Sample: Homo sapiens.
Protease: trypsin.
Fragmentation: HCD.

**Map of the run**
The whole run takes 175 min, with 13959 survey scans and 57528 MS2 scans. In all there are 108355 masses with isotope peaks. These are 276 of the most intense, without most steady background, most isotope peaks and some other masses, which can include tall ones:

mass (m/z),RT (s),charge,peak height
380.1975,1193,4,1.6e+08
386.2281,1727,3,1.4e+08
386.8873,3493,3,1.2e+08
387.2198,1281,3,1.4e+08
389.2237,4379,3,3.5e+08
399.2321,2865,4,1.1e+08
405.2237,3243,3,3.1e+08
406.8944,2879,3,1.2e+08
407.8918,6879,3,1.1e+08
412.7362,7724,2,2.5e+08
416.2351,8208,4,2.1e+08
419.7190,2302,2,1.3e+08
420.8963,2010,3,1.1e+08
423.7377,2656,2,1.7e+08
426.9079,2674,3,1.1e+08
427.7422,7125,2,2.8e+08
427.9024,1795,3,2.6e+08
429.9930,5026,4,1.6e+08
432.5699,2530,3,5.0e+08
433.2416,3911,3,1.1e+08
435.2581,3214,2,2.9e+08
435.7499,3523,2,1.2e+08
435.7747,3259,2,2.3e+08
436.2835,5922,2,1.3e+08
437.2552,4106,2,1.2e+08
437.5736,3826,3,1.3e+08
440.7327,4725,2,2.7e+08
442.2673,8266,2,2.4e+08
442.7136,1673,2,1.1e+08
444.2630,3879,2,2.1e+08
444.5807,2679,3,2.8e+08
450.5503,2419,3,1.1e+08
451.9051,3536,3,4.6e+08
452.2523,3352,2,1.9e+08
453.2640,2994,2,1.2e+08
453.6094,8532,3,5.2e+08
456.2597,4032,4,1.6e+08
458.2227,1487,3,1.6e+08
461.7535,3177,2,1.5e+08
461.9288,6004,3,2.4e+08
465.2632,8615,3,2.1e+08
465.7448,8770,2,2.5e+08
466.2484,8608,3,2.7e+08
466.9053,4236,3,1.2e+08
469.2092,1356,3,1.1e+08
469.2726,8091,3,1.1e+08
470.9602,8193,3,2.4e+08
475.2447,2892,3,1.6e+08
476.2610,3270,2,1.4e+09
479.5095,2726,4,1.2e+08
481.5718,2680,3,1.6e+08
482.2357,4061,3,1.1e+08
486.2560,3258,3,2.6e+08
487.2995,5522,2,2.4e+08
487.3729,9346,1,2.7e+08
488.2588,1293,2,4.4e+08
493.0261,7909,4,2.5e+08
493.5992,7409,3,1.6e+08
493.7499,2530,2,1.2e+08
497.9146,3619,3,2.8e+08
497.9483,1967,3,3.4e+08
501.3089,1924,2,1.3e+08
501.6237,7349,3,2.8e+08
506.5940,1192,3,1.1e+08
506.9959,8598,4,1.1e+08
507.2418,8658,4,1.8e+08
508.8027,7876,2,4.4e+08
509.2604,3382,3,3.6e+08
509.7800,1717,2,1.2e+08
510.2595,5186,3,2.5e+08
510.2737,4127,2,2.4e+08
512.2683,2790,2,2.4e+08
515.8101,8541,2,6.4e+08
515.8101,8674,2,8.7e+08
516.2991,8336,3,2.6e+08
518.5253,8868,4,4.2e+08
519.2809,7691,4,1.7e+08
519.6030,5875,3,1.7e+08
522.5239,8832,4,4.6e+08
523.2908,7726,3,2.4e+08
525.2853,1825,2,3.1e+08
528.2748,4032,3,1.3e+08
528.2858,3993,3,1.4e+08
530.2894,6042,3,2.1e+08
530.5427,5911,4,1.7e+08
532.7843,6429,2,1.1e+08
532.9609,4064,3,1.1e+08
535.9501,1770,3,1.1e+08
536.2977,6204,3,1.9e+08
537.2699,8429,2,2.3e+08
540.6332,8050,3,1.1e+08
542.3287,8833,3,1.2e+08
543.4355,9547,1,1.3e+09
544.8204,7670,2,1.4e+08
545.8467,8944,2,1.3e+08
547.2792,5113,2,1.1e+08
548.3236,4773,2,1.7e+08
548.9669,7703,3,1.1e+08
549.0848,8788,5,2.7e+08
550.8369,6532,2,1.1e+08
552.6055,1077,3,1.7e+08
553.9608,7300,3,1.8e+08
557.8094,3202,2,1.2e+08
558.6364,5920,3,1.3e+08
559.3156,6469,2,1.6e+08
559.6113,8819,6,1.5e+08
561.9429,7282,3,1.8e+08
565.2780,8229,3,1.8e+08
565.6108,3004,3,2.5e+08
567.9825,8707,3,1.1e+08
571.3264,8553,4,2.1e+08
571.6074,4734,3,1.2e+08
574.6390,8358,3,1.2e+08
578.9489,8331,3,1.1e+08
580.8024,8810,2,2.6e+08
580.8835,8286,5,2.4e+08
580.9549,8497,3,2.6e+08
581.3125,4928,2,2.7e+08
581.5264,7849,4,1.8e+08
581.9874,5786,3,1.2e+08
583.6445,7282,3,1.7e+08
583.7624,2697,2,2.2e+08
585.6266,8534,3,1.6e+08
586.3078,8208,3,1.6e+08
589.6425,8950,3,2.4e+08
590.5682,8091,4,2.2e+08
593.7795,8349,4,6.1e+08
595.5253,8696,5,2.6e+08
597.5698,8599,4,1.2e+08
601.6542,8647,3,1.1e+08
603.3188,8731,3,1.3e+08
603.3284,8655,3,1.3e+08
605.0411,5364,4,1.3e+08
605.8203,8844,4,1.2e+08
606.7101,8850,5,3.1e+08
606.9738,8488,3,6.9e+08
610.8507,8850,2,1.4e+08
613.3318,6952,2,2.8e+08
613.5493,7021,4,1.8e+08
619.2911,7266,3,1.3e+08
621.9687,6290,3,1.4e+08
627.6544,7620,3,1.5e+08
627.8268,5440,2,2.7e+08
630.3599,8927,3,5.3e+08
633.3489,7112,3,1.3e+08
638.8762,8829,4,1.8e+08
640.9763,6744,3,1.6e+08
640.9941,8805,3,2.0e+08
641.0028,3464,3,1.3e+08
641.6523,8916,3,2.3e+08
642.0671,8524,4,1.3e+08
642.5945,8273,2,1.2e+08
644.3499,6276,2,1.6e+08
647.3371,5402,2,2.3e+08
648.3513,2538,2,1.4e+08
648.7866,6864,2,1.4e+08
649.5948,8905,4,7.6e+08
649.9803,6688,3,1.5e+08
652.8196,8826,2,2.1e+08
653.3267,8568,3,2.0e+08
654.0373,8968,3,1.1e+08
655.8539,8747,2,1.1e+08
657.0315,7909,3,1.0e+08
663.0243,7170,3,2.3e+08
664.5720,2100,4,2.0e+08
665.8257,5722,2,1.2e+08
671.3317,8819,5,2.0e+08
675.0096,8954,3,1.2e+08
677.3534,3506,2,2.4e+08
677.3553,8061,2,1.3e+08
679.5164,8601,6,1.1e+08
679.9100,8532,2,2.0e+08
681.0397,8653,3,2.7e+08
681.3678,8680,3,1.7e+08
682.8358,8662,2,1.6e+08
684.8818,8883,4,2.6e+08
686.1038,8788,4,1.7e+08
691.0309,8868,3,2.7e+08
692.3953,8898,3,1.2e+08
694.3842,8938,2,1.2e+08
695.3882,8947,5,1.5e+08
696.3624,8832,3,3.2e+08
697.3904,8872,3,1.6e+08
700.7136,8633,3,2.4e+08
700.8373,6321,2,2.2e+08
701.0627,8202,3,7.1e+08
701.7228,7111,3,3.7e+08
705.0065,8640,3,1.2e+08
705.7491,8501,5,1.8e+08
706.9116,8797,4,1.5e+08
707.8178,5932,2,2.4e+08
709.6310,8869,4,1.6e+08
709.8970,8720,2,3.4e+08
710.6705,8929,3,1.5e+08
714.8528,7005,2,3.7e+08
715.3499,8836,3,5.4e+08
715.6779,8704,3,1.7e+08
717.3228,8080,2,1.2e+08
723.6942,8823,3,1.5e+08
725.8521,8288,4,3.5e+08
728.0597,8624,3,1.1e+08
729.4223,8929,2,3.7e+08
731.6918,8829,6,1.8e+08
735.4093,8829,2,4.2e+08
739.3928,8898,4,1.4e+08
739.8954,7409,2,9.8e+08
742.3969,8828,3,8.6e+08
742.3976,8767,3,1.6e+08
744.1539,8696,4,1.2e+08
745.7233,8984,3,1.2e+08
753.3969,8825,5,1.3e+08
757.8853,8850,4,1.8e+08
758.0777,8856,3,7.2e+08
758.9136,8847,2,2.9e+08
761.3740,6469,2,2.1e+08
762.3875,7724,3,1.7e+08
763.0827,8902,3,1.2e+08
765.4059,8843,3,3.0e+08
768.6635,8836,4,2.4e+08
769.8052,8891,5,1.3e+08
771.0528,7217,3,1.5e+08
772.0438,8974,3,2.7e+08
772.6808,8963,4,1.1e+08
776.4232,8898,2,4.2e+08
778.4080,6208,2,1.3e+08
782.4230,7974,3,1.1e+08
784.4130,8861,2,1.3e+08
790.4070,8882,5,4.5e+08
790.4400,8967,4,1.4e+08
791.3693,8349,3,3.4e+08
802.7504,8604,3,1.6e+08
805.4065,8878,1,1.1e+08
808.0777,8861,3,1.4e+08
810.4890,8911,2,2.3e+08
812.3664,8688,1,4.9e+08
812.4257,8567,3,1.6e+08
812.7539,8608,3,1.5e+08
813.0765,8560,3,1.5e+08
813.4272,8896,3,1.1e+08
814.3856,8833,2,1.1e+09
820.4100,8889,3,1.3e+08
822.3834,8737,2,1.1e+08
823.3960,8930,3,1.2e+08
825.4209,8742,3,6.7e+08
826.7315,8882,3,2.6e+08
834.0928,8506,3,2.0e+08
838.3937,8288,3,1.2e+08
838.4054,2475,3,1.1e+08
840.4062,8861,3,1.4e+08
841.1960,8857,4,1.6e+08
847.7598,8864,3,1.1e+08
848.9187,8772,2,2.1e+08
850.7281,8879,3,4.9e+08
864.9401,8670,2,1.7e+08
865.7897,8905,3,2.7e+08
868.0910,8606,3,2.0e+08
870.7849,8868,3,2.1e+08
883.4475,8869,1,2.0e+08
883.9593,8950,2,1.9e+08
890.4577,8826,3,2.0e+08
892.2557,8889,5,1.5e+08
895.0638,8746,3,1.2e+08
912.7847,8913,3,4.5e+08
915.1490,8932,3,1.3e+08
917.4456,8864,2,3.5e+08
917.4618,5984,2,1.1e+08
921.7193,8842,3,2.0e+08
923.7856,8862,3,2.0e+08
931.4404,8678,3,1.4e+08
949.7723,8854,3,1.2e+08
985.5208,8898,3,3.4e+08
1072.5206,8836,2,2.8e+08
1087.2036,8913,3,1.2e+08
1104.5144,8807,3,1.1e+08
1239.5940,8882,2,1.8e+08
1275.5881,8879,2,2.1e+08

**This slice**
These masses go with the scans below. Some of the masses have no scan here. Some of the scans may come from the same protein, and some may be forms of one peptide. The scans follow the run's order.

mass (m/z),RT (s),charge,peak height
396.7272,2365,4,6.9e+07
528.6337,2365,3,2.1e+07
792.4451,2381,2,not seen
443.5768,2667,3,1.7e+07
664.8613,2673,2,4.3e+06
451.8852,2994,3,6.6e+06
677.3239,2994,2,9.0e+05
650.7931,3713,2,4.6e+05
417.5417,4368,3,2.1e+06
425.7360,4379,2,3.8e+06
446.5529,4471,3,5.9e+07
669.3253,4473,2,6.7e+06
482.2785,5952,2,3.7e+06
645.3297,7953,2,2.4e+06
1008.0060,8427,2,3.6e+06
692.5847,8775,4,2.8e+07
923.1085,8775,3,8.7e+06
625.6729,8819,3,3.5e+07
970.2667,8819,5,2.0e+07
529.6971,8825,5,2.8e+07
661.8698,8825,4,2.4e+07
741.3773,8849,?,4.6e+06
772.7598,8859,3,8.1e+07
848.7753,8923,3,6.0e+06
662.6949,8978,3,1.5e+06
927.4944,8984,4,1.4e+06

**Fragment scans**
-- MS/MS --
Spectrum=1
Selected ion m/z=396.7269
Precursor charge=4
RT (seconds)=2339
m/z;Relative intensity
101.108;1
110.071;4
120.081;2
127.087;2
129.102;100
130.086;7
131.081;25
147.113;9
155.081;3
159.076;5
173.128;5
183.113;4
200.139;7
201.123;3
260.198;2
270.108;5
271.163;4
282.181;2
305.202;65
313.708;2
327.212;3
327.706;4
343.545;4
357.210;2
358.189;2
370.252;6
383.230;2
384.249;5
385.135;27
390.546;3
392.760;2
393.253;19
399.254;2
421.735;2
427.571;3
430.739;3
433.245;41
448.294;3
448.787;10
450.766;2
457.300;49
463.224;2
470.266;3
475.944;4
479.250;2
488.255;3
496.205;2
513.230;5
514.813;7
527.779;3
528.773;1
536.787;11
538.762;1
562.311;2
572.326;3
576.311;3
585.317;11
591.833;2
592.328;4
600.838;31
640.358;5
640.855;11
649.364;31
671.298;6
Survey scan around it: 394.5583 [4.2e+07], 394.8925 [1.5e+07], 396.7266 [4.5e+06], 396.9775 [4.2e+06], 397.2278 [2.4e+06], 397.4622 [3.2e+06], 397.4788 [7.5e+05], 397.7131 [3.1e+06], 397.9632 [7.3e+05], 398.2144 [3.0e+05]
Peptide candidates: {"SAKPGDDVRERIIK": "99%"}
Labelled peaks:
101.108: imm K
127.087: int PG-CO
129.102: y1-H2O
130.086: y1-NH3
131.081: a2
147.113: y1
155.081: int PG
159.076: b2
200.139: int AK
260.198: y2
270.108: int PGD
305.202: y7³⁺
343.545: y8³⁺
357.210: y12⁴⁺
385.135: int PGDD
399.254: y6-NH3²⁺
433.245: y11³⁺
448.294: y7-H2O²⁺
448.787: y7-NH3²⁺
457.300: y7²⁺
475.944: y12³⁺
514.813: y8²⁺
572.326: y9²⁺
591.833: y10-H2O²⁺
592.328: y10-NH3²⁺
600.838: y10²⁺
640.358: y11-H2O²⁺
640.855: y11-NH3²⁺
649.364: y11²⁺
671.298: b7

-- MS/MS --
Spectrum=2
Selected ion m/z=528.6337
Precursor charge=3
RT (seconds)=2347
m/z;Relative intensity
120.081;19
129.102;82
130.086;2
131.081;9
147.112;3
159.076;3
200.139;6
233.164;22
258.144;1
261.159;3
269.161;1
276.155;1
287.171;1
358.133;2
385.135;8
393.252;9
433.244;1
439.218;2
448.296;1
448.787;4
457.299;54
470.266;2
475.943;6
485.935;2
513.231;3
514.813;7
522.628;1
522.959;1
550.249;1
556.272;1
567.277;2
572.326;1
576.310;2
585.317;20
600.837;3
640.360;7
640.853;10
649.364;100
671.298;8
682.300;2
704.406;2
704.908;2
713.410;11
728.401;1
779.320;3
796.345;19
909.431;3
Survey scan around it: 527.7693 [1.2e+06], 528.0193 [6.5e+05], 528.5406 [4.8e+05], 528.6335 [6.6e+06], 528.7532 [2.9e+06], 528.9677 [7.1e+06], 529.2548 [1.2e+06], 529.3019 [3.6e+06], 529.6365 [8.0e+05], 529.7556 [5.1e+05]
Same neutral mass as scan 1, in a different charge state and at about the same time. Shared peaks include that scan's y1, y7²⁺, y8²⁺, y9²⁺, y10²⁺, y11²⁺, y11³⁺ and y12³⁺.
Peptide candidates: {"SAKPGDDVRERIIK": "99%"}
Labelled peaks:
129.102: y1-H2O
130.086: y1-NH3
131.081: a2
147.112: y1
159.076: b2
200.139: int AK
269.161: b3-H2O
287.171: b3
385.135: int PGDD
433.244: y11³⁺
448.296: y7-H2O²⁺
448.787: y7-NH3²⁺
457.299: y7²⁺
475.943: y12³⁺
514.813: y8²⁺
522.628: parent-H2O³⁺
522.959: parent-NH3³⁺
556.272: b6
572.326: y9²⁺
600.837: y10²⁺
640.360: y11-H2O²⁺
640.853: y11-NH3²⁺
649.364: y11²⁺
671.298: b7
704.406: y12-H2O²⁺
704.908: y12-H2O²⁺ isotope
713.410: y12²⁺

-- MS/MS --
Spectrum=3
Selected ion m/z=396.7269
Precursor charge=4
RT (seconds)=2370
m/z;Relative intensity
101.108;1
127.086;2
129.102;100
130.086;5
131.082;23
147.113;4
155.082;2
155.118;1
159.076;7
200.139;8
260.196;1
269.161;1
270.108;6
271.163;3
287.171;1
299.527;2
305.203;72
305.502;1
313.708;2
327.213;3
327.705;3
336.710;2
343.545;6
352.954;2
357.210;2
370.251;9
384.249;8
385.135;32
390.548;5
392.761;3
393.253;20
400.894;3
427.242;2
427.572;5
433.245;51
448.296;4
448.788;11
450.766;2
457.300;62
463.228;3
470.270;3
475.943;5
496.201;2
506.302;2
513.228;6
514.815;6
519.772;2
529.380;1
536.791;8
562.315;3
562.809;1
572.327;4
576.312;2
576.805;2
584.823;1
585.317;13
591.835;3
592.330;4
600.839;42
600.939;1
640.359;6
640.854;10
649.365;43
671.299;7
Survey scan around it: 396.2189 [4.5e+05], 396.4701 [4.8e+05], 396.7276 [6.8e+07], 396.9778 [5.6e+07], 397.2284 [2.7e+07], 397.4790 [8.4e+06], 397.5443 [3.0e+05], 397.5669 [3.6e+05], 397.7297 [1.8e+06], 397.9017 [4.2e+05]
Same precursor as scan 1. Recurring here: scan 1's y8²⁺, y8³⁺, y9²⁺, y10²⁺, y11²⁺, y11³⁺, y12³⁺ and y12⁴⁺.
Peptide candidates: {"SAKPGDDVRERIIK": "99%"}
Labelled peaks:
101.108: imm K
127.086: int PG-CO
129.102: y1-H2O
130.086: y1-NH3
131.082: a2
147.113: y1
155.082: int PG
159.076: b2
200.139: int AK
260.196: y2
269.161: b3-H2O
270.108: int PGD
287.171: b3
305.203: y7³⁺
343.545: y8³⁺
357.210: y12⁴⁺
385.135: int PGDD
400.894: y10³⁺
433.245: y11³⁺
448.296: y7-H2O²⁺
448.788: y7-NH3²⁺
457.300: y7²⁺
475.943: y12³⁺
506.302: y8-NH3²⁺
514.815: y8²⁺
529.380: y4
572.327: y9²⁺
591.835: y10-H2O²⁺
592.330: y10-NH3²⁺
600.839: y10²⁺
640.359: y11-H2O²⁺
640.854: y11-NH3²⁺
649.365: y11²⁺
671.299: b7

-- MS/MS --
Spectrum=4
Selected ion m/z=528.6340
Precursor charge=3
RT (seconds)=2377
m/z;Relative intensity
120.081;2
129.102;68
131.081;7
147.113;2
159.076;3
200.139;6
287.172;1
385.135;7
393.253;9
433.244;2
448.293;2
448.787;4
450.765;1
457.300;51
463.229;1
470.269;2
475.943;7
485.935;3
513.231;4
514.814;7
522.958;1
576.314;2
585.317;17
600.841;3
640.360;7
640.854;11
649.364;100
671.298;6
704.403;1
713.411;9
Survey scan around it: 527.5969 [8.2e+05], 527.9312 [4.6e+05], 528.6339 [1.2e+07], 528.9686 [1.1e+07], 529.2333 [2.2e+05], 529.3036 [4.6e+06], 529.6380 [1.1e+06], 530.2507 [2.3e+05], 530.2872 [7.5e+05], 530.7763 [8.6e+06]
Same precursor as scan 2. Recurring here: scan 2's y1, y7²⁺, y8²⁺, y10²⁺, y11²⁺, y11³⁺, y12²⁺ and y12³⁺.
Peptide candidates: {"SAKPGDDVRERIIK": "90%"}
Labelled peaks:
129.102: y1-H2O
131.081: a2
147.113: y1
159.076: b2
200.139: int AK
287.172: b3
385.135: int PGDD
433.244: y11³⁺
448.293: y7-H2O²⁺
448.787: y7-NH3²⁺
457.300: y7²⁺
475.943: y12³⁺
514.814: y8²⁺
522.958: parent-NH3³⁺
600.841: y10²⁺
640.360: y11-H2O²⁺
640.854: y11-NH3²⁺
649.364: y11²⁺
671.298: b7
704.403: y12-H2O²⁺
713.411: y12²⁺

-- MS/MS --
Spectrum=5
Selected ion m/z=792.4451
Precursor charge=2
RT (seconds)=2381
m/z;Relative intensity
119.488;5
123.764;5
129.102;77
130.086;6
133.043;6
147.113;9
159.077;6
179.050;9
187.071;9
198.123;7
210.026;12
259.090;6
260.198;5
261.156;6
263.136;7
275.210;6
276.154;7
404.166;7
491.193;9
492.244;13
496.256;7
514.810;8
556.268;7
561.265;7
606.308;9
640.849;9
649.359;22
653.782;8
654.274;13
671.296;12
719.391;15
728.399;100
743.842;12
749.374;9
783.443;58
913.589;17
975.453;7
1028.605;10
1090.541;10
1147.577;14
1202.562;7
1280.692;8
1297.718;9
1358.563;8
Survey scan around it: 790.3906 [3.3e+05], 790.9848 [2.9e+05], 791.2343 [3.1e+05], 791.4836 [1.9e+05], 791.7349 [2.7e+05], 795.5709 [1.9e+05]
Same neutral mass as scan 1, in a different charge state. Recurring here: scan 1's b2, b7, y1, y2, y8²⁺ and y11²⁺.
Peptide candidates: {"SAKPGDDVRERIIK": "99%"}
Labelled peaks:
129.102: y1-H2O
130.086: y1-NH3
147.113: y1
159.077: b2
260.198: y2
514.810: y8²⁺
556.268: b6
606.308: b11²⁺
640.849: y11-NH3²⁺
649.359: y11²⁺
654.274: b7-NH3
671.296: b7
719.391: b13²⁺
783.443: parent-H2O²⁺
913.589: y7
1028.605: y8
1280.692: y11-NH3
1297.718: y11

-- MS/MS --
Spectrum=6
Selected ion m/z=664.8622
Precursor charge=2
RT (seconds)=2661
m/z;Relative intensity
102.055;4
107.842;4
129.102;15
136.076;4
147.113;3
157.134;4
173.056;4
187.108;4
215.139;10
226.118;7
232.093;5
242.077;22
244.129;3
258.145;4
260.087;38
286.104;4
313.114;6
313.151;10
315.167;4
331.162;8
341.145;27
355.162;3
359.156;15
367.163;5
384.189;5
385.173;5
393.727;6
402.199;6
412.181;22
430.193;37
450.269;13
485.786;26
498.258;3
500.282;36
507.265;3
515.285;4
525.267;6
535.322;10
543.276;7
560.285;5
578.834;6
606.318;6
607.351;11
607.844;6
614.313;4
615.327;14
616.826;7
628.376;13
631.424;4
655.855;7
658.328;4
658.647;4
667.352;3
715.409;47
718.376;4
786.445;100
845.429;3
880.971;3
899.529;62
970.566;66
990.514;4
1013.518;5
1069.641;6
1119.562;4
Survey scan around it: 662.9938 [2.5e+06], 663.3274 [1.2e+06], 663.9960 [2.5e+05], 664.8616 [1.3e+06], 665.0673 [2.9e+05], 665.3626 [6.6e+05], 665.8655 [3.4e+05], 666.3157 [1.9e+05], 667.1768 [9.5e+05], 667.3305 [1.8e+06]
Peptide candidates: {"DGSVAIASKPREV": "99%"}
Labelled peaks:
102.055: imm E
173.056: b2
187.108: int SV
226.118: int GSV-H2O
232.093: a3
242.077: b3-H2O
244.129: int GSV
258.145: int SVA
260.087: b3
315.167: int GSVA
331.162: a4
341.145: b4-H2O
359.156: b4
393.727: y7²⁺
402.199: a5
412.181: b5-H2O
430.193: b5
450.269: y8²⁺
485.786: y9²⁺
500.282: y4
515.285: a6
525.267: b6-H2O
535.322: y10²⁺
543.276: b6
578.834: y11²⁺
606.318: b12²⁺
607.351: y12²⁺
614.313: b7
628.376: y5
655.855: parent-H2O²⁺
715.409: y6
786.445: y7
899.529: y8
970.566: y9
1069.641: y10

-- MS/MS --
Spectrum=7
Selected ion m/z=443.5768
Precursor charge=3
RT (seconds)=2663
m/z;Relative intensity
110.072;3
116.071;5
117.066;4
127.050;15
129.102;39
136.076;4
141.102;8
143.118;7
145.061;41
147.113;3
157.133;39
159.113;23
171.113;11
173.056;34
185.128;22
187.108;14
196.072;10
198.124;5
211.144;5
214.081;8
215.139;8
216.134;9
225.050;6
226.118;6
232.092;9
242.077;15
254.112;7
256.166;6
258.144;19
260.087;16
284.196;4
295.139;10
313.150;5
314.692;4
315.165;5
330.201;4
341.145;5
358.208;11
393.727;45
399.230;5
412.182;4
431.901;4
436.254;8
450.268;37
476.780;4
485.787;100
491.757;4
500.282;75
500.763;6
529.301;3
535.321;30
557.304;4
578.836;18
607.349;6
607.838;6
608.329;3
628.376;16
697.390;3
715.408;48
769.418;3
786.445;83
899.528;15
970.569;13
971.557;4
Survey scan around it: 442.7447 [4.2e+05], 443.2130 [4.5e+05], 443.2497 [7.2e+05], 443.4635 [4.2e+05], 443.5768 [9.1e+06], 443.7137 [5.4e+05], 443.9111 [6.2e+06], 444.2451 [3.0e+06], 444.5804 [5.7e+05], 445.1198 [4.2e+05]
Same neutral mass as scan 6, at another charge and at about the same time. Recurring here: that scan's y7²⁺, y8, y8²⁺, y9, y9²⁺, y10²⁺, y11²⁺ and y12²⁺.
Peptide candidates: {"DGSVAIASKPREV": "99%"}
Labelled peaks:
143.118: int VA-CO
145.061: a2
157.133: int AI-CO
159.113: int SV-CO
171.113: int VA
173.056: b2
185.128: int AI
187.108: int SV
198.124: int SK-H2O
216.134: int SK
232.092: a3
242.077: b3-H2O
256.166: int AIA
258.144: int SVA
260.087: b3
284.196: int VAI
314.692: y5²⁺
315.165: int GSVA
341.145: b4-H2O
358.208: y6²⁺
393.727: y7²⁺
412.182: b5-H2O
450.268: y8²⁺
476.780: y9-H2O²⁺
485.787: y9²⁺
500.282: y4
535.321: y10²⁺
578.836: y11²⁺
607.349: y12²⁺
628.376: y5
715.408: y6
769.418: y7-NH3
786.445: y7
899.528: y8
970.569: y9

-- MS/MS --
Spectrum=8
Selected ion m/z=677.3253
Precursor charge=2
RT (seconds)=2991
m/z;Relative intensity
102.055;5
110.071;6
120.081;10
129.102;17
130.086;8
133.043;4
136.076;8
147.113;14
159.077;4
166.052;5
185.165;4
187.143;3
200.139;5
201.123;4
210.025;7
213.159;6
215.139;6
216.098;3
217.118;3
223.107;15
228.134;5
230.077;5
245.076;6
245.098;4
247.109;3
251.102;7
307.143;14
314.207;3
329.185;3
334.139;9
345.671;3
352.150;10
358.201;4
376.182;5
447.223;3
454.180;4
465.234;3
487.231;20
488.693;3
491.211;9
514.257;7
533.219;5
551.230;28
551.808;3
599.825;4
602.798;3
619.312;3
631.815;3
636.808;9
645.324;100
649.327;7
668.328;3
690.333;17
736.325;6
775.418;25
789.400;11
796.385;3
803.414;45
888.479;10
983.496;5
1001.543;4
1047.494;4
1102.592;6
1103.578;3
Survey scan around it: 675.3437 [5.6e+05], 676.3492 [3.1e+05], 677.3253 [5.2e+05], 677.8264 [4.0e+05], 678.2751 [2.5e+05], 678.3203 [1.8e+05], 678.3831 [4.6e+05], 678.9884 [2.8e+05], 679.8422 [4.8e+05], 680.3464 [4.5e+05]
Peptide candidates: {"SARNFNLPM(ox)C(cam)K": "99%"}
Labelled peaks:
120.081: imm F
129.102: y1-H2O
130.086: y1-NH3
133.043: imm C(cam)
147.113: y1
159.077: b2
307.143: y2
345.671: b6²⁺
454.180: y3
487.231: y4-CH4SO
533.219: y4-H2O
551.230: y4
645.324: parent-CH4SO²⁺
668.328: parent-H2O²⁺
690.333: b6
775.418: a7
803.414: b7
1047.494: b9

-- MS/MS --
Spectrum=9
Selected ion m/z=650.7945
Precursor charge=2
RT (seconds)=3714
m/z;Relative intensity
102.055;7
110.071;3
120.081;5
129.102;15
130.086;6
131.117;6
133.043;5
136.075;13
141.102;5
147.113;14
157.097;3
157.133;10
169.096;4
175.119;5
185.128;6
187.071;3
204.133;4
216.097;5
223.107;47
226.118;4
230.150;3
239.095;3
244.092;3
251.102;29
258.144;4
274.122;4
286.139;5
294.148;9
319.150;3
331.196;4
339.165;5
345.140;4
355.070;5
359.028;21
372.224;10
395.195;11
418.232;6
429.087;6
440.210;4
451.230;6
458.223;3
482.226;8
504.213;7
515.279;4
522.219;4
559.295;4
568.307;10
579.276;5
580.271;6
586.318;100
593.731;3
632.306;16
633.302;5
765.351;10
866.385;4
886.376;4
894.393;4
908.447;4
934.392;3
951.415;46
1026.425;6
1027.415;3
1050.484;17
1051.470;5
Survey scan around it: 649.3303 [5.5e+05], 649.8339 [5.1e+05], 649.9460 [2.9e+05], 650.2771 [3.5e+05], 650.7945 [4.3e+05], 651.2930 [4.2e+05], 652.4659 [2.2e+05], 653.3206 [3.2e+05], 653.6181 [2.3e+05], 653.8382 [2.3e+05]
Peptide candidates: {"SYVGENAEFER": "99%"}
Labelled peaks:
102.055: imm E
120.081: imm F
136.075: imm Y
175.119: y1
223.107: a2
251.102: b2
286.139: int VGE
451.230: y3
580.271: y4
633.302: y5-H2O
765.351: y6
894.393: y7
934.392: y8-NH3
951.415: y8
1050.484: y9

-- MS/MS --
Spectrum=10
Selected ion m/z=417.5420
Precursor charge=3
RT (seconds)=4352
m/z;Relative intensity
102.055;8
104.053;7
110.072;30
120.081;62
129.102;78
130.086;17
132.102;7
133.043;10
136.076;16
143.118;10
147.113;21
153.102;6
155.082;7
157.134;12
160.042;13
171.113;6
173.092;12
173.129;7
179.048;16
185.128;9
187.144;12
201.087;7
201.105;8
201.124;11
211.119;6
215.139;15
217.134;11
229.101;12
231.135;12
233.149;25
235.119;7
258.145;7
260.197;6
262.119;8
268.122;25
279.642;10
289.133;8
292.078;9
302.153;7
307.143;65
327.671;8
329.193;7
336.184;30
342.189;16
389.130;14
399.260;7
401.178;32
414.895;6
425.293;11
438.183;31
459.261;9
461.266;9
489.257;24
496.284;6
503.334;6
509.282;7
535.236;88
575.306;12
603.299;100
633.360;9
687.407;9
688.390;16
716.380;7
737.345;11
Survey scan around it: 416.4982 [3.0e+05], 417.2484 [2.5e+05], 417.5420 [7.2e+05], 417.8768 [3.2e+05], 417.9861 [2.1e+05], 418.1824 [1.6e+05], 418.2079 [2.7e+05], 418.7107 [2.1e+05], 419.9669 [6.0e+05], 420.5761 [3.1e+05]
Peptide candidates: {"ARNFNLPMC(cam)K": "99%"}
Labelled peaks:
104.053: imm M
120.081: imm F
129.102: y1-H2O
130.086: y1-NH3
133.043: imm C(cam)
147.113: y1
201.105: int PM-CO
211.119: b2-NH3
229.101: int PM
262.119: int NF
268.122: y4²⁺
289.133: y2-H2O
292.078: int MC(cam)
302.153: b5²⁺
307.143: y2
342.189: b3
389.130: int PMC(cam)
438.183: y3
489.257: b4
535.236: y4
575.306: a5
603.299: b5
688.390: a6
716.380: b6

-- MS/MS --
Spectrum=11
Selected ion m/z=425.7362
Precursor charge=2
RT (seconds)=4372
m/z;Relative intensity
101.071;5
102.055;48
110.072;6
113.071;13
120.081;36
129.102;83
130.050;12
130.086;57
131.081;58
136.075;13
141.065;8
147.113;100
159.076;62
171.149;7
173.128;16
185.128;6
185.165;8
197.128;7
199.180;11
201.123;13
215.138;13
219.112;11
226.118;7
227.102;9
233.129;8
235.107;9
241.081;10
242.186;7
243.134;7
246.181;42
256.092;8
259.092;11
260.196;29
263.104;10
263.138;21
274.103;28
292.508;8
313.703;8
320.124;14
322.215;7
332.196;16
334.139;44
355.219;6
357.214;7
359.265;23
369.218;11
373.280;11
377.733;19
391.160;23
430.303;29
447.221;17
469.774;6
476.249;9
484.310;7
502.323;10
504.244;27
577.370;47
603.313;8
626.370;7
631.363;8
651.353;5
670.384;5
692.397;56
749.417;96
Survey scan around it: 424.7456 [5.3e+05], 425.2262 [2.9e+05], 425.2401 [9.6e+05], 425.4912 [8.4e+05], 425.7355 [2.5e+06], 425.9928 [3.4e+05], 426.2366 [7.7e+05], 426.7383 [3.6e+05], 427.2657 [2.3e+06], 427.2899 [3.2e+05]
Peptide candidates: {"TGDFALVK": "99%"}
Labelled peaks:
120.081: imm F
129.102: y1-H2O
130.086: y1-NH3
131.081: a2
141.065: b2-H2O
147.113: y1
159.076: b2
185.128: int AL
219.112: int FA
235.107: int DF-CO
246.181: y2
256.092: b3-H2O
263.104: int DF
274.103: b3
320.124: int GDF
332.196: int FAL
334.139: int DFA
359.265: y3
391.160: int GDFA
430.303: y4
447.221: int DFAL
577.370: y5
692.397: y6
749.417: y7

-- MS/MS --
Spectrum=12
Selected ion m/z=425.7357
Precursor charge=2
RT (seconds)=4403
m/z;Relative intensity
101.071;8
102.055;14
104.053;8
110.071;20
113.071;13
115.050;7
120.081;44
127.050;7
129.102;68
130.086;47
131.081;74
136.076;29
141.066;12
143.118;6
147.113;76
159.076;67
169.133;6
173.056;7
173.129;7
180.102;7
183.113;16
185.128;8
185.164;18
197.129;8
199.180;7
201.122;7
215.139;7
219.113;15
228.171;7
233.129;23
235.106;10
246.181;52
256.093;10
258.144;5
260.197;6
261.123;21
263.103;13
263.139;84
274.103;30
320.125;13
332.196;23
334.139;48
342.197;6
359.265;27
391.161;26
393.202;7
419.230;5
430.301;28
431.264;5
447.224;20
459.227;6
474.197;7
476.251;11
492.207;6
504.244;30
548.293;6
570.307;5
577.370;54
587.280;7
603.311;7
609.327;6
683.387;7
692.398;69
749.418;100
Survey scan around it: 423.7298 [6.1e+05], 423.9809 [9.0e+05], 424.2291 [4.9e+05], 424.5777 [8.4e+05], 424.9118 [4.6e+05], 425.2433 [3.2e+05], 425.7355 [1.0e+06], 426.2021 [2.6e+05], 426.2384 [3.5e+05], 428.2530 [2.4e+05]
The same precursor as scan 11. Recurring here: scan 11's b3, y1, y2, y3, y4, y5, y6 and y7.
Peptide candidates: {"TGDFALVK": "99%"}
Labelled peaks:
120.081: imm F
129.102: y1-H2O
130.086: y1-NH3
131.081: a2
141.066: b2-H2O
147.113: y1
159.076: b2
173.056: int GD
185.128: int AL
219.113: int FA
228.171: y2-H2O
235.106: int DF-CO
246.181: y2
256.093: b3-H2O
263.103: int DF
274.103: b3
320.125: int GDF
332.196: int FAL
334.139: int DFA
359.265: y3
391.161: int GDFA
430.301: y4
431.264: int FALV
447.224: int DFAL
474.197: b5-H2O
492.207: b5
577.370: y5
587.280: b6-H2O
692.398: y6
749.418: y7

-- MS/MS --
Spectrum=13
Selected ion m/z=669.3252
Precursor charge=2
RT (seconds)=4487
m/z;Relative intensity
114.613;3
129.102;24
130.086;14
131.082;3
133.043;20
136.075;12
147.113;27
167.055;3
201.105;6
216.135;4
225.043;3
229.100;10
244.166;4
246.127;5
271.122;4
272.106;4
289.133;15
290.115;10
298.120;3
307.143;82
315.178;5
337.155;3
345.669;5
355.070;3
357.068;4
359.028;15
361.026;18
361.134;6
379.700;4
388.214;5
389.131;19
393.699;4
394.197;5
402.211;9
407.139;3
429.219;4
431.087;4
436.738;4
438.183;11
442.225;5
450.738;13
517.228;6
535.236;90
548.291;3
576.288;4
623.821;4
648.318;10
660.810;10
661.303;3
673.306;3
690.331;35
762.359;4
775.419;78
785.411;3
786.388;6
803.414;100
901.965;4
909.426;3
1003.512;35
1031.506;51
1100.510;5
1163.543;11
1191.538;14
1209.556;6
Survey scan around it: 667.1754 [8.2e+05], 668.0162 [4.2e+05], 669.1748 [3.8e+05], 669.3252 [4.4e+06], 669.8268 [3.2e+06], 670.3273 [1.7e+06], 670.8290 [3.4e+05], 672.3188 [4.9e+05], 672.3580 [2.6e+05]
Relative to scan 8, the neutral mass is about 16.00 Da lighter. The peaks in common include scan 8's b6, b6²⁺, b7, y1 and y2. Moved by the same mass: scan 8's b9 to 1031.506, y3 to 438.183, y4 to 535.236.
Peptide candidates: {"SARNFNLPMC(cam)K": "99%"}
Labelled peaks:
129.102: y1-H2O
130.086: y1-NH3
131.082: a2
133.043: imm C(cam)
147.113: y1
201.105: int PM-CO
229.100: int PM
289.133: y2-H2O
290.115: y2-NH3
307.143: y2
315.178: b3
337.155: b6-NH3²⁺
345.669: b6²⁺
389.131: int PMC(cam)
393.699: b7-NH3²⁺
402.211: b7²⁺
429.219: b4
438.183: y3
442.225: b8-NH3²⁺
450.738: b8²⁺
517.228: y4-H2O
535.236: y4
548.291: a5
576.288: b5
648.318: y5
660.810: parent-NH3²⁺
673.306: b6-NH3
690.331: b6
762.359: y6
775.419: a7
785.411: b7-H2O
786.388: b7-NH3
803.414: b7
909.426: y7
1003.512: a9
1031.506: b9
1163.543: a10
1191.538: b10

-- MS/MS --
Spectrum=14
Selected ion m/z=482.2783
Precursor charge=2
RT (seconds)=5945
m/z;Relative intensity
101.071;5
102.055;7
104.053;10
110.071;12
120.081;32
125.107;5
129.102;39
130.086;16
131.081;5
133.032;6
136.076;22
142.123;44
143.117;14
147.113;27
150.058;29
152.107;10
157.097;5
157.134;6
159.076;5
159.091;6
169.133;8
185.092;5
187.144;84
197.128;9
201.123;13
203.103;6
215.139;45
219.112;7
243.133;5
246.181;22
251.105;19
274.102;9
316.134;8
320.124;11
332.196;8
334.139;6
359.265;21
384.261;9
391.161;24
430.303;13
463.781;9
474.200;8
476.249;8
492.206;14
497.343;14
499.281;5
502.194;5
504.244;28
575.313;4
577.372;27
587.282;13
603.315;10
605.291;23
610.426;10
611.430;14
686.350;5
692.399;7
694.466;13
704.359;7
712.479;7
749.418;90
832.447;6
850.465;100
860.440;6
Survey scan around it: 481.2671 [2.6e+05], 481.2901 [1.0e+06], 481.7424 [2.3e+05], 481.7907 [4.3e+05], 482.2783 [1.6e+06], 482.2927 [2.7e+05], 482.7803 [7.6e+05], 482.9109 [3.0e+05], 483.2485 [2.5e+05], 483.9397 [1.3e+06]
Compared with scan 11, the neutral mass is about 113.08 Da heavier. The peaks in common include that scan's y1, y2, y3, y4, y5, y6 and y7.
Peptide candidates: {"ITGDFALVK": "99%"}
Labelled peaks:
120.081: imm F
129.102: y1-H2O
130.086: y1-NH3
131.081: int TG-CO
147.113: y1
159.076: int TG
187.144: a2
197.128: b2-H2O
215.139: b2
219.112: int FA
246.181: y2
274.102: int TGD
320.124: int GDF
332.196: int FAL
334.139: int DFA
359.265: y3
391.161: int GDFA
430.303: y4
577.372: y5
587.282: b6-H2O
605.291: b6
692.399: y6
749.418: y7
850.465: y8

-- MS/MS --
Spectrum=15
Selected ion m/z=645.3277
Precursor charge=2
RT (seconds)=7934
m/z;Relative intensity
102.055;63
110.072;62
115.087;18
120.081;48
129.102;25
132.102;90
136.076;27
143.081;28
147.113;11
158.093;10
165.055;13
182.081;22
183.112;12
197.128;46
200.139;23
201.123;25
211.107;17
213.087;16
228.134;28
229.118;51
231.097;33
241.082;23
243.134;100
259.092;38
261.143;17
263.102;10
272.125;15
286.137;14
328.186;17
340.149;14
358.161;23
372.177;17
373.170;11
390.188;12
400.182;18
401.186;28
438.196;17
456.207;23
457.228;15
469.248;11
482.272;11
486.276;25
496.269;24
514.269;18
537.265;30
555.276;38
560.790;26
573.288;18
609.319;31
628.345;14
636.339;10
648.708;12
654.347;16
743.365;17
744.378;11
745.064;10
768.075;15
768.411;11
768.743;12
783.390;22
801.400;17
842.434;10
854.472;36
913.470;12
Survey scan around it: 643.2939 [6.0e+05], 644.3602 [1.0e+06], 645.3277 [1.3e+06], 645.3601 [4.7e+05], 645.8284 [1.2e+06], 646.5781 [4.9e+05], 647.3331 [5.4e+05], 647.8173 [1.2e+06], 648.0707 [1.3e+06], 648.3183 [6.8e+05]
Peptide candidates: {"AAETTVVEVEEI": "99%"}
Labelled peaks:
102.055: imm E
115.087: a2
132.102: y1
143.081: b2
243.134: y2-H2O
261.143: y2
272.125: b3
328.186: int VVE
340.149: int EVE-H2O
358.161: int EVE
372.177: y3-H2O
373.170: b4
390.188: y3
456.207: b5-H2O
457.228: int VEVE
555.276: b6-H2O
573.288: b6
654.347: b7-H2O
783.390: b8-H2O
801.400: b8

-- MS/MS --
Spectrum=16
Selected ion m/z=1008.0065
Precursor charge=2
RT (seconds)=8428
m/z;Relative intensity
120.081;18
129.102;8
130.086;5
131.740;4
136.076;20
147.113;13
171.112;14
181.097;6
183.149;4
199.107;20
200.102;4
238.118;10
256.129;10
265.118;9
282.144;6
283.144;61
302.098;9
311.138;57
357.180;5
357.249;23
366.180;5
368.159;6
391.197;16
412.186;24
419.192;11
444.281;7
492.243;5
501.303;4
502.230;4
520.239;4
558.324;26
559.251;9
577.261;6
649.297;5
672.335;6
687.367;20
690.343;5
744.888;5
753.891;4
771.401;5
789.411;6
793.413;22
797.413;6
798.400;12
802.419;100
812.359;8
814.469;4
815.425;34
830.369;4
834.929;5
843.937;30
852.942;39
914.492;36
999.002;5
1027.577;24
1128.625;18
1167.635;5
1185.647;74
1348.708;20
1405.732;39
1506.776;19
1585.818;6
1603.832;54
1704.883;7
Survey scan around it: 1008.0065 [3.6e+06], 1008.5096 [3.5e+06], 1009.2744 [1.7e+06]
Peptide candidates: {"FYTPTGYGTLVQEGGSPIK": "99%"}
Labelled peaks:
120.081: imm F
129.102: y1-H2O
130.086: y1-NH3
136.076: imm Y
147.113: y1
171.112: int TP-CO
181.097: int TP-H2O
199.107: int TP
238.118: int PTG-H2O
256.129: int PTG
265.118: int YT
283.144: a2
311.138: b2
357.249: y3
412.186: b3
419.192: int PTGY
444.281: y4
501.303: y5
558.324: y6
577.261: int PTGYGT
649.297: b6-H2O
687.367: y7
744.888: y15-H2O²⁺
753.891: y15²⁺
793.413: y16-H2O²⁺
797.413: y8-H2O
798.400: y8-NH3
802.419: y16²⁺
812.359: b7-H2O
815.425: y8
830.369: b7
843.937: y17-H2O²⁺
852.942: y17²⁺
914.492: y9
999.002: parent-H2O²⁺
1027.577: y10
1128.625: y11
1167.635: y12-H2O
1185.647: y12
1348.708: y13
1405.732: y14
1506.776: y15
1585.818: y16-H2O
1603.832: y16
1704.883: y17

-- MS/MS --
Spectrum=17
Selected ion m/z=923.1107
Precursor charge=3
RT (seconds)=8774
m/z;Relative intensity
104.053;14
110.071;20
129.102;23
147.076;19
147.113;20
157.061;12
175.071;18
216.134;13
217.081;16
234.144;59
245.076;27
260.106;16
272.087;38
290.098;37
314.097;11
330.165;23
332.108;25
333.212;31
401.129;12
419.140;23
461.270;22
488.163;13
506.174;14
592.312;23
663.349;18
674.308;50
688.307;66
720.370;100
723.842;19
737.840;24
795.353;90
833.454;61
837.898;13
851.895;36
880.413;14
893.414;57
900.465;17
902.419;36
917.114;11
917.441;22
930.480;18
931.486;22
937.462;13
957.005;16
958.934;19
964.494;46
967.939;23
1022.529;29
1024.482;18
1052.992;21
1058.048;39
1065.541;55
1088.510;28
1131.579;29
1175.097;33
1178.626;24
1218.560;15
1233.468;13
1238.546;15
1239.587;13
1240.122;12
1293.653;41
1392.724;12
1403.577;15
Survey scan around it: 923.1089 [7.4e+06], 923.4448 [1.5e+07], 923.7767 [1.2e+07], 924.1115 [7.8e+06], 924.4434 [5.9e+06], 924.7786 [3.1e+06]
Peptide candidates: {"SSDESFAMIRGGHVDLTMLGAMQVSK": "99%"}
Labelled peaks:
104.053: imm M
110.071: imm H
129.102: y1-H2O
147.076: a2
147.113: y1
157.061: b2-H2O
175.071: b2
216.134: y2-H2O
217.081: int ES
234.144: y2
245.076: int DE
260.106: int MQ
272.087: b3-H2O
290.098: b3
314.097: int SDE-H2O
330.165: int DLT
332.108: int SDE
333.212: y3
401.129: b4-H2O
419.140: b4
461.270: y4
488.163: b5-H2O
506.174: b5
592.312: y5
663.349: y6
688.307: b13²⁺
720.370: y7
737.840: b14²⁺
795.353: b15²⁺
833.454: y8
851.895: b16²⁺
893.414: b17-H2O²⁺
900.465: y17²⁺
902.419: b17²⁺
917.114: parent-H2O³⁺
917.441: parent-NH3³⁺
957.005: y18²⁺
958.934: b18-H2O²⁺
964.494: y9
967.939: b18²⁺
1022.529: y19²⁺
1024.482: b19²⁺
1052.992: b20²⁺
1058.048: y20²⁺
1065.541: y10
1088.510: b21²⁺
1131.579: y21²⁺
1175.097: y22²⁺
1178.626: y11
1238.546: b12
1293.653: y12
1392.724: y13

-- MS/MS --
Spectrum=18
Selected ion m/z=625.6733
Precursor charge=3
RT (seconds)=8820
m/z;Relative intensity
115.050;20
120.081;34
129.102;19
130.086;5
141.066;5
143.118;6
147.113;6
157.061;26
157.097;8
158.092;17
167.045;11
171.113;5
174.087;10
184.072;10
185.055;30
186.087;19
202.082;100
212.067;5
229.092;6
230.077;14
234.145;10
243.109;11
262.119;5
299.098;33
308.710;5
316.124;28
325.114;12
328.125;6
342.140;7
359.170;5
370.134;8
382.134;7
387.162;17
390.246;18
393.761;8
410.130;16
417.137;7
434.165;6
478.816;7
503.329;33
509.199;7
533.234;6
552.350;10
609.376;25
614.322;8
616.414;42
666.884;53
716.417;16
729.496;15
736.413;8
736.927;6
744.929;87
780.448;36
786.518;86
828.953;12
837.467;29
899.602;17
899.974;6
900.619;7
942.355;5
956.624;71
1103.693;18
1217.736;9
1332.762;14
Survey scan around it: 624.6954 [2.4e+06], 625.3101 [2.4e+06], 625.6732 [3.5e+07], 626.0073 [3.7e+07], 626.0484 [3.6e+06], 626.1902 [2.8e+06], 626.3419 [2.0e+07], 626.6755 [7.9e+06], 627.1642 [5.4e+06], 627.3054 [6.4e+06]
Peptide candidates: {"SNNAGVDNFGLGLLLRSK": "99%"}
Labelled peaks:
120.081: imm F
129.102: y1-H2O
130.086: y1-NH3
143.118: int GL-CO
147.113: y1
157.097: int GV
158.092: int NA-CO
171.113: int GL
174.087: a2
184.072: b2-H2O
185.055: b2-NH3
186.087: int NA
202.082: b2
229.092: int NN
230.077: int DN
234.145: y2
243.109: int NAG
262.119: int NF
299.098: b3-NH3
308.710: y5²⁺
316.124: b3
370.134: b4-NH3
387.162: b4
390.246: y3
393.761: y7²⁺
434.165: int DNFG
478.816: y9²⁺
503.329: y4
552.350: y10²⁺
609.376: y11²⁺
616.414: y5
666.884: y12²⁺
716.417: y13²⁺
729.496: y6
736.413: y14-NH3²⁺
744.929: y14²⁺
780.448: y15²⁺
786.518: y7
828.953: y16-NH3²⁺
837.467: y16²⁺
899.602: y8
956.624: y9
1103.693: y10
1217.736: y11
1332.762: y12

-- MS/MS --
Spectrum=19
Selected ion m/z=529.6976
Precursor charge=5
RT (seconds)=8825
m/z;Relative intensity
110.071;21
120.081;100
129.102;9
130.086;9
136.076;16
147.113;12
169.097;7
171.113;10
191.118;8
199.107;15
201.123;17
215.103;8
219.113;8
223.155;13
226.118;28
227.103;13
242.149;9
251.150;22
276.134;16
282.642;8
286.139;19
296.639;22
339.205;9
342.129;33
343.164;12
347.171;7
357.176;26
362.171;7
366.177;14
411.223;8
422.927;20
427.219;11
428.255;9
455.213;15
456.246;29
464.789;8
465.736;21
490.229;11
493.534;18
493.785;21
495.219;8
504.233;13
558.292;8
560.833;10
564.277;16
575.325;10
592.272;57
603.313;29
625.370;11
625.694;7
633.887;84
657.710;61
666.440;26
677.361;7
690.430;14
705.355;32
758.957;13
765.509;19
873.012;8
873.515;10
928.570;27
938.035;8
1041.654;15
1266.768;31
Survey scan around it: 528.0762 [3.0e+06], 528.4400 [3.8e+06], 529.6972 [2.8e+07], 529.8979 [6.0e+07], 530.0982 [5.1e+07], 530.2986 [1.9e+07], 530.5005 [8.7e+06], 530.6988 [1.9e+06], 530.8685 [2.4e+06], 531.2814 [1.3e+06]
Peptide candidates: {"VDIGAFAPEDIHIPQIYVHRLIK": "99%"}
Labelled peaks:
110.071: imm H
120.081: imm F
129.102: y1-H2O
130.086: y1-NH3
136.076: imm Y
147.113: y1
169.097: int AP
171.113: int IG
191.118: int AF-CO
199.107: int PE-CO
215.103: b2
219.113: int AF
223.155: int IH-CO
226.118: int PQ
227.103: int PE
242.149: int QI
251.150: int IH
276.134: int GAF
286.139: int DIG
342.129: int PED
347.171: int GAFA
357.176: int DIGA
366.177: int DIH
422.927: y10³⁺
455.213: int PEDI
456.246: b5
464.789: y7²⁺
495.219: int EDIH
592.272: int PEDIH
603.313: b6
633.887: y10²⁺
657.710: y16³⁺
666.440: y5
690.430: y11²⁺
705.355: int PEDIHI
758.957: y12²⁺
765.509: y6
873.012: y14²⁺
873.515: y14²⁺ isotope
928.570: y7
1041.654: y8
1266.768: y10

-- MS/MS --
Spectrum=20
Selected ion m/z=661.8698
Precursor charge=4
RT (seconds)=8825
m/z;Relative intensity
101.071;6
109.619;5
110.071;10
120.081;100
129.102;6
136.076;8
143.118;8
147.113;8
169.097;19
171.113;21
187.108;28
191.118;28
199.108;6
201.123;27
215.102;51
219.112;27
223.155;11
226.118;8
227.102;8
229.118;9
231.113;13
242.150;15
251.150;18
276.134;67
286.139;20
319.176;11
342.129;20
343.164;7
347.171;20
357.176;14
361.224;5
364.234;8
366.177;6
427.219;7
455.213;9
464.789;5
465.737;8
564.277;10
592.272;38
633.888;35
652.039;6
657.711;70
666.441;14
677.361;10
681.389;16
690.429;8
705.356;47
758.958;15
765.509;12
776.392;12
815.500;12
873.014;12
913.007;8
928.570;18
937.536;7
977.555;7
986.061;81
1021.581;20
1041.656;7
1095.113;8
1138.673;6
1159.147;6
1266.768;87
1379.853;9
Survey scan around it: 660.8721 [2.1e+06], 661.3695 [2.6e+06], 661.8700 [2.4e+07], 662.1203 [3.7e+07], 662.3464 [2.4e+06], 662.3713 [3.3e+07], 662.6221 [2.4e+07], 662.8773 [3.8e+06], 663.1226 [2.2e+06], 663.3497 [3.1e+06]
Same neutral mass as scan 19, in a different charge state and at about the same time. Shared peaks include that scan's y7²⁺, y8, y10, y10²⁺, y11²⁺, y12²⁺, y14²⁺ and y16³⁺.
Peptide candidates: {"VDIGAFAPEDIHIPQIYVHRLIK": "99%"}
Labelled peaks:
101.071: imm Q
110.071: imm H
120.081: imm F
129.102: y1-H2O
136.076: imm Y
143.118: int IG-CO
147.113: y1
169.097: int AP
171.113: int IG
187.108: a2
191.118: int AF-CO
199.108: int PE-CO
201.123: int DI-CO
215.102: b2
219.112: int AF
223.155: int IH-CO
226.118: int PQ
227.102: int PE
229.118: int DI
242.150: int QI
251.150: int IH
276.134: int GAF
286.139: int DIG
342.129: int PED
347.171: int GAFA
357.176: int DIGA
364.234: int IHI
366.177: int DIH
455.213: int PEDI
464.789: y7²⁺
592.272: int PEDIH
633.888: y10²⁺
657.711: y16³⁺
666.441: y5
681.389: y17³⁺
690.429: y11²⁺
705.356: int PEDIHI
758.958: y12²⁺
765.509: y6
815.500: y13²⁺
873.014: y14²⁺
928.570: y7
937.536: y15²⁺
977.555: y16-NH3²⁺
986.061: y16²⁺
1021.581: y17²⁺
1041.656: y8
1095.113: y18²⁺
1159.147: y20²⁺
1266.768: y10
1379.853: y11

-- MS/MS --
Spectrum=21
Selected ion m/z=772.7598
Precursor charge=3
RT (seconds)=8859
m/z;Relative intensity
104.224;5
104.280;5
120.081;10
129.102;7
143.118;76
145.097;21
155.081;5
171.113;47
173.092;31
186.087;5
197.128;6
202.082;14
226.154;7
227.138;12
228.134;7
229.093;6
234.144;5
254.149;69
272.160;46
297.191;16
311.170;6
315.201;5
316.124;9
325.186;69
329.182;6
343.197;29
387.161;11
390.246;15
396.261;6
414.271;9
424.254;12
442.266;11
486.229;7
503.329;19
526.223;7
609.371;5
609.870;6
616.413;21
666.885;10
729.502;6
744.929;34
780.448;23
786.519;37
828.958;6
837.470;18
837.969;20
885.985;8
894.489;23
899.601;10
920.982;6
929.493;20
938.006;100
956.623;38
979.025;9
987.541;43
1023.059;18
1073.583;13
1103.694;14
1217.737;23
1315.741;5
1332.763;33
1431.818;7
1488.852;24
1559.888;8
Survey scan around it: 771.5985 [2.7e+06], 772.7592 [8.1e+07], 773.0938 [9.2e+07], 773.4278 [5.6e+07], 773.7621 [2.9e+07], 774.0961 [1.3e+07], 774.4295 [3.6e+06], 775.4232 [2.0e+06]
Relative to scan 18, the neutral mass is about 441.26 Da heavier. Shared peaks include that scan's y10, y11, y11²⁺, y12, y12²⁺, y14²⁺, y15²⁺ and y16²⁺.
Peptide candidates: {"GLTAVSNNAGVDNFGLGLLLRSK": "99%"}
Labelled peaks:
120.081: imm F
129.102: y1-H2O
143.118: a2
145.097: int TA-CO
155.081: int TA-H2O
171.113: b2
173.092: int TA
186.087: int NA
202.082: int SN
228.134: int AGV
229.093: int NN
234.144: y2
254.149: b3-H2O
272.160: b3
315.201: a4
316.124: int SNN
325.186: b4-H2O
343.197: b4
387.161: int SNNA
390.246: y3
414.271: a5
424.254: b5-H2O
442.266: b5
503.329: y4
609.371: y11²⁺
609.870: y11²⁺ isotope
616.413: y5
666.885: y12²⁺
729.502: y6
744.929: y14²⁺
780.448: y15²⁺
786.519: y7
828.958: y16-NH3²⁺
837.470: y16²⁺
837.969: y16²⁺ isotope
885.985: y17-NH3²⁺
894.489: y17²⁺
899.601: y8
929.493: y18-NH3²⁺
938.006: y18²⁺
956.623: y9
979.025: y19-NH3²⁺
987.541: y19²⁺
1023.059: y20²⁺
1073.583: y21²⁺
1103.694: y10
1217.737: y11
1315.741: y12-NH3
1332.763: y12
1431.818: y13
1488.852: y14
1559.888: y15

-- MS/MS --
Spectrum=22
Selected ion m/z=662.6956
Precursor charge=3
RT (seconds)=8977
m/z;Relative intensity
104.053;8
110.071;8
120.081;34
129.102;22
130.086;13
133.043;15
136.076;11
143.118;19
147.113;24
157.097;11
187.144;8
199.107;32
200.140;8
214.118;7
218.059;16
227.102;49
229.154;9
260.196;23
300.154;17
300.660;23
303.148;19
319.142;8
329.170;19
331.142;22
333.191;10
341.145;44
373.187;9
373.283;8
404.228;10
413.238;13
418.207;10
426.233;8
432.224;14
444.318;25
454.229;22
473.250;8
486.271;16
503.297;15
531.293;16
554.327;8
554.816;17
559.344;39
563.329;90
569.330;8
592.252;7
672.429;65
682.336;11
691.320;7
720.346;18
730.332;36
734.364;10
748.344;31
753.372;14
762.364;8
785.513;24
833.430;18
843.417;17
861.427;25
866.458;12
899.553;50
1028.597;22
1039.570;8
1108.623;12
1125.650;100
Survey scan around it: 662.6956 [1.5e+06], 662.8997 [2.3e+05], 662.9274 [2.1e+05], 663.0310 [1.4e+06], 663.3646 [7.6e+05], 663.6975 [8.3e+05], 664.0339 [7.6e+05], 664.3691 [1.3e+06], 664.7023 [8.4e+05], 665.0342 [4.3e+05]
Peptide candidates: {"VGGFGLC(cam)GIPENLIDALLK": "99%"}
Labelled peaks:
120.081: imm F
129.102: a2
130.086: y1-NH3
133.043: imm C(cam)
147.113: y1
157.097: b2
187.144: y3²⁺
199.107: int PE-CO
214.118: b3
218.059: int C(cam)G
227.102: int PE
260.196: y2
300.154: int IDA
319.142: int GGFG
331.142: int GLC(cam)
341.145: int PEN
373.283: y3
413.238: int LIDA
418.207: b5
444.318: y4
454.229: int IPEN
503.297: a6
531.293: b6
554.327: y10-H2O²⁺
554.816: y10-NH3²⁺
559.344: y5
563.329: y10²⁺
672.429: y6
682.336: int PENLID
691.320: b7
720.346: a8
730.332: b8-H2O
748.344: b8
785.513: y7
833.430: a9
843.417: b9-H2O
861.427: b9
899.553: y8
1028.597: y9
1108.623: y10-NH3
1125.650: y10

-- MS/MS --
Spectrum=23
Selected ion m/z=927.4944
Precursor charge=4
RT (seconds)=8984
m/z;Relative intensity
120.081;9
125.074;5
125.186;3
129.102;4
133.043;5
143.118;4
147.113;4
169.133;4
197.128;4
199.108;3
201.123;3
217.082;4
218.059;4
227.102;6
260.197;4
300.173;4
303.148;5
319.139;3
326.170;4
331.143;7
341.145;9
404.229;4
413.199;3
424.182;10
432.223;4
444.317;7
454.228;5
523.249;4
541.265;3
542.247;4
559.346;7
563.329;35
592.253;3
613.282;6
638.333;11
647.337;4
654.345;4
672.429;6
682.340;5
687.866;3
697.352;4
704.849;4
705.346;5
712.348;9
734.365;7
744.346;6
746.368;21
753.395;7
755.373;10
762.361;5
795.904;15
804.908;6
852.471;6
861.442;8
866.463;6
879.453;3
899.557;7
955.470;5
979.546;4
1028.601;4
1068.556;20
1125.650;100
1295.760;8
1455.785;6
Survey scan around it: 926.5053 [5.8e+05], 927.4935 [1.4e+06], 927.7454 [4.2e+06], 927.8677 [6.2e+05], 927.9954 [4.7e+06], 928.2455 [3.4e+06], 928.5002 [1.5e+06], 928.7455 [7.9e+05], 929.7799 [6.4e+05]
Relative to scan 22, this peptide measures about 1720.88 Da heavier. The peaks in common include scan 22's y2, y4, y5, y6, y8, y9, y10 and y10²⁺.
Peptide candidates: {"TDPVEAVKDIPDGATVLVGGFGLC(cam)GIPENLIDALLK": "99%"}
Labelled peaks:
120.081: imm F
129.102: y1-H2O
133.043: imm C(cam)
147.113: y1
169.133: int PV-CO
197.128: int PV
199.108: int PE-CO
201.123: int TV
217.082: b2
218.059: int C(cam)G
227.102: int PE
260.197: y2
319.139: int GGFG
326.170: int PVE
331.143: int GLC(cam)
341.145: int PEN
413.199: b4
444.317: y4
454.228: int IPEN
541.265: int PDGATV
542.247: b5
559.346: y5
563.329: y10²⁺
613.282: b6
672.429: y6
682.340: int PENLID
704.849: b14²⁺
705.346: b14²⁺ isotope
712.348: b7
746.368: b15-H2O²⁺
755.373: b15²⁺
795.904: b16-H2O²⁺
804.908: b16²⁺
899.557: y8
955.470: b9
1028.601: y9
1068.556: b10
1125.650: y10
1295.760: y12
1455.785: y13

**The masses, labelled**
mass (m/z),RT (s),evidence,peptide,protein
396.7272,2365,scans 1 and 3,SAKPGDDVRERIIK,OXCT1
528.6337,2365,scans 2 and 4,SAKPGDDVRERIIK,OXCT1
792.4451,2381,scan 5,SAKPGDDVRERIIK,OXCT1
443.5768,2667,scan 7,DGSVAIASKPREV,OXCT1
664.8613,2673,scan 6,DGSVAIASKPREV,OXCT1
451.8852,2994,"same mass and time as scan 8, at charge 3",SARNFNLPM(ox)C(cam)K,OXCT1
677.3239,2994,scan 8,SARNFNLPM(ox)C(cam)K,OXCT1
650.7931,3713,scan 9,SYVGENAEFER,OXCT1
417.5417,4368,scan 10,ARNFNLPMC(cam)K,OXCT1
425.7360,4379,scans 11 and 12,TGDFALVK,OXCT1
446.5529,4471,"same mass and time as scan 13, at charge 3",SARNFNLPMC(cam)K,OXCT1
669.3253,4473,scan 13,SARNFNLPMC(cam)K,OXCT1
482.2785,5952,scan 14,ITGDFALVK,OXCT1
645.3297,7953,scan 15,AAETTVVEVEEI,OXCT1
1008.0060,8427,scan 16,FYTPTGYGTLVQEGGSPIK,OXCT1
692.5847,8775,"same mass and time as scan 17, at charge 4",SSDESFAMIRGGHVDLTMLGAMQVSK,OXCT1
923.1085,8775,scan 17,SSDESFAMIRGGHVDLTMLGAMQVSK,OXCT1
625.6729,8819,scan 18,SNNAGVDNFGLGLLLRSK,OXCT1
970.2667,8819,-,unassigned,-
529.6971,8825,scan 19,VDIGAFAPEDIHIPQIYVHRLIK,OXCT1
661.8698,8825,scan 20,VDIGAFAPEDIHIPQIYVHRLIK,OXCT1
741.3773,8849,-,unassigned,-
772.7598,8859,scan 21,GLTAVSNNAGVDNFGLGLLLRSK,OXCT1
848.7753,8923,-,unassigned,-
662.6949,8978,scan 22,VGGFGLC(cam)GIPENLIDALLK,OXCT1
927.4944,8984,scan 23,TDPVEAVKDIPDGATVLVGGFGLC(cam)GIPENLIDALLK,OXCT1

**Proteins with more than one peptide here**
- Scans 1, 2, 3, 4, 5, 6, 7, 8, 9, 10, 11, 12, 13, 14, 15, 16, 17, 18, 19, 20, 21, 22 and 23: 15 peptides of Succinyl-CoA:3-ketoacid coenzyme A transferase 1, mitochondrial (OXCT1, P55809). These scans cover residues 44-79, 84-106, 114-124, 155-173, 177-189, 203-211, 226-271, 294-307 and 381-406 of its 520 residues.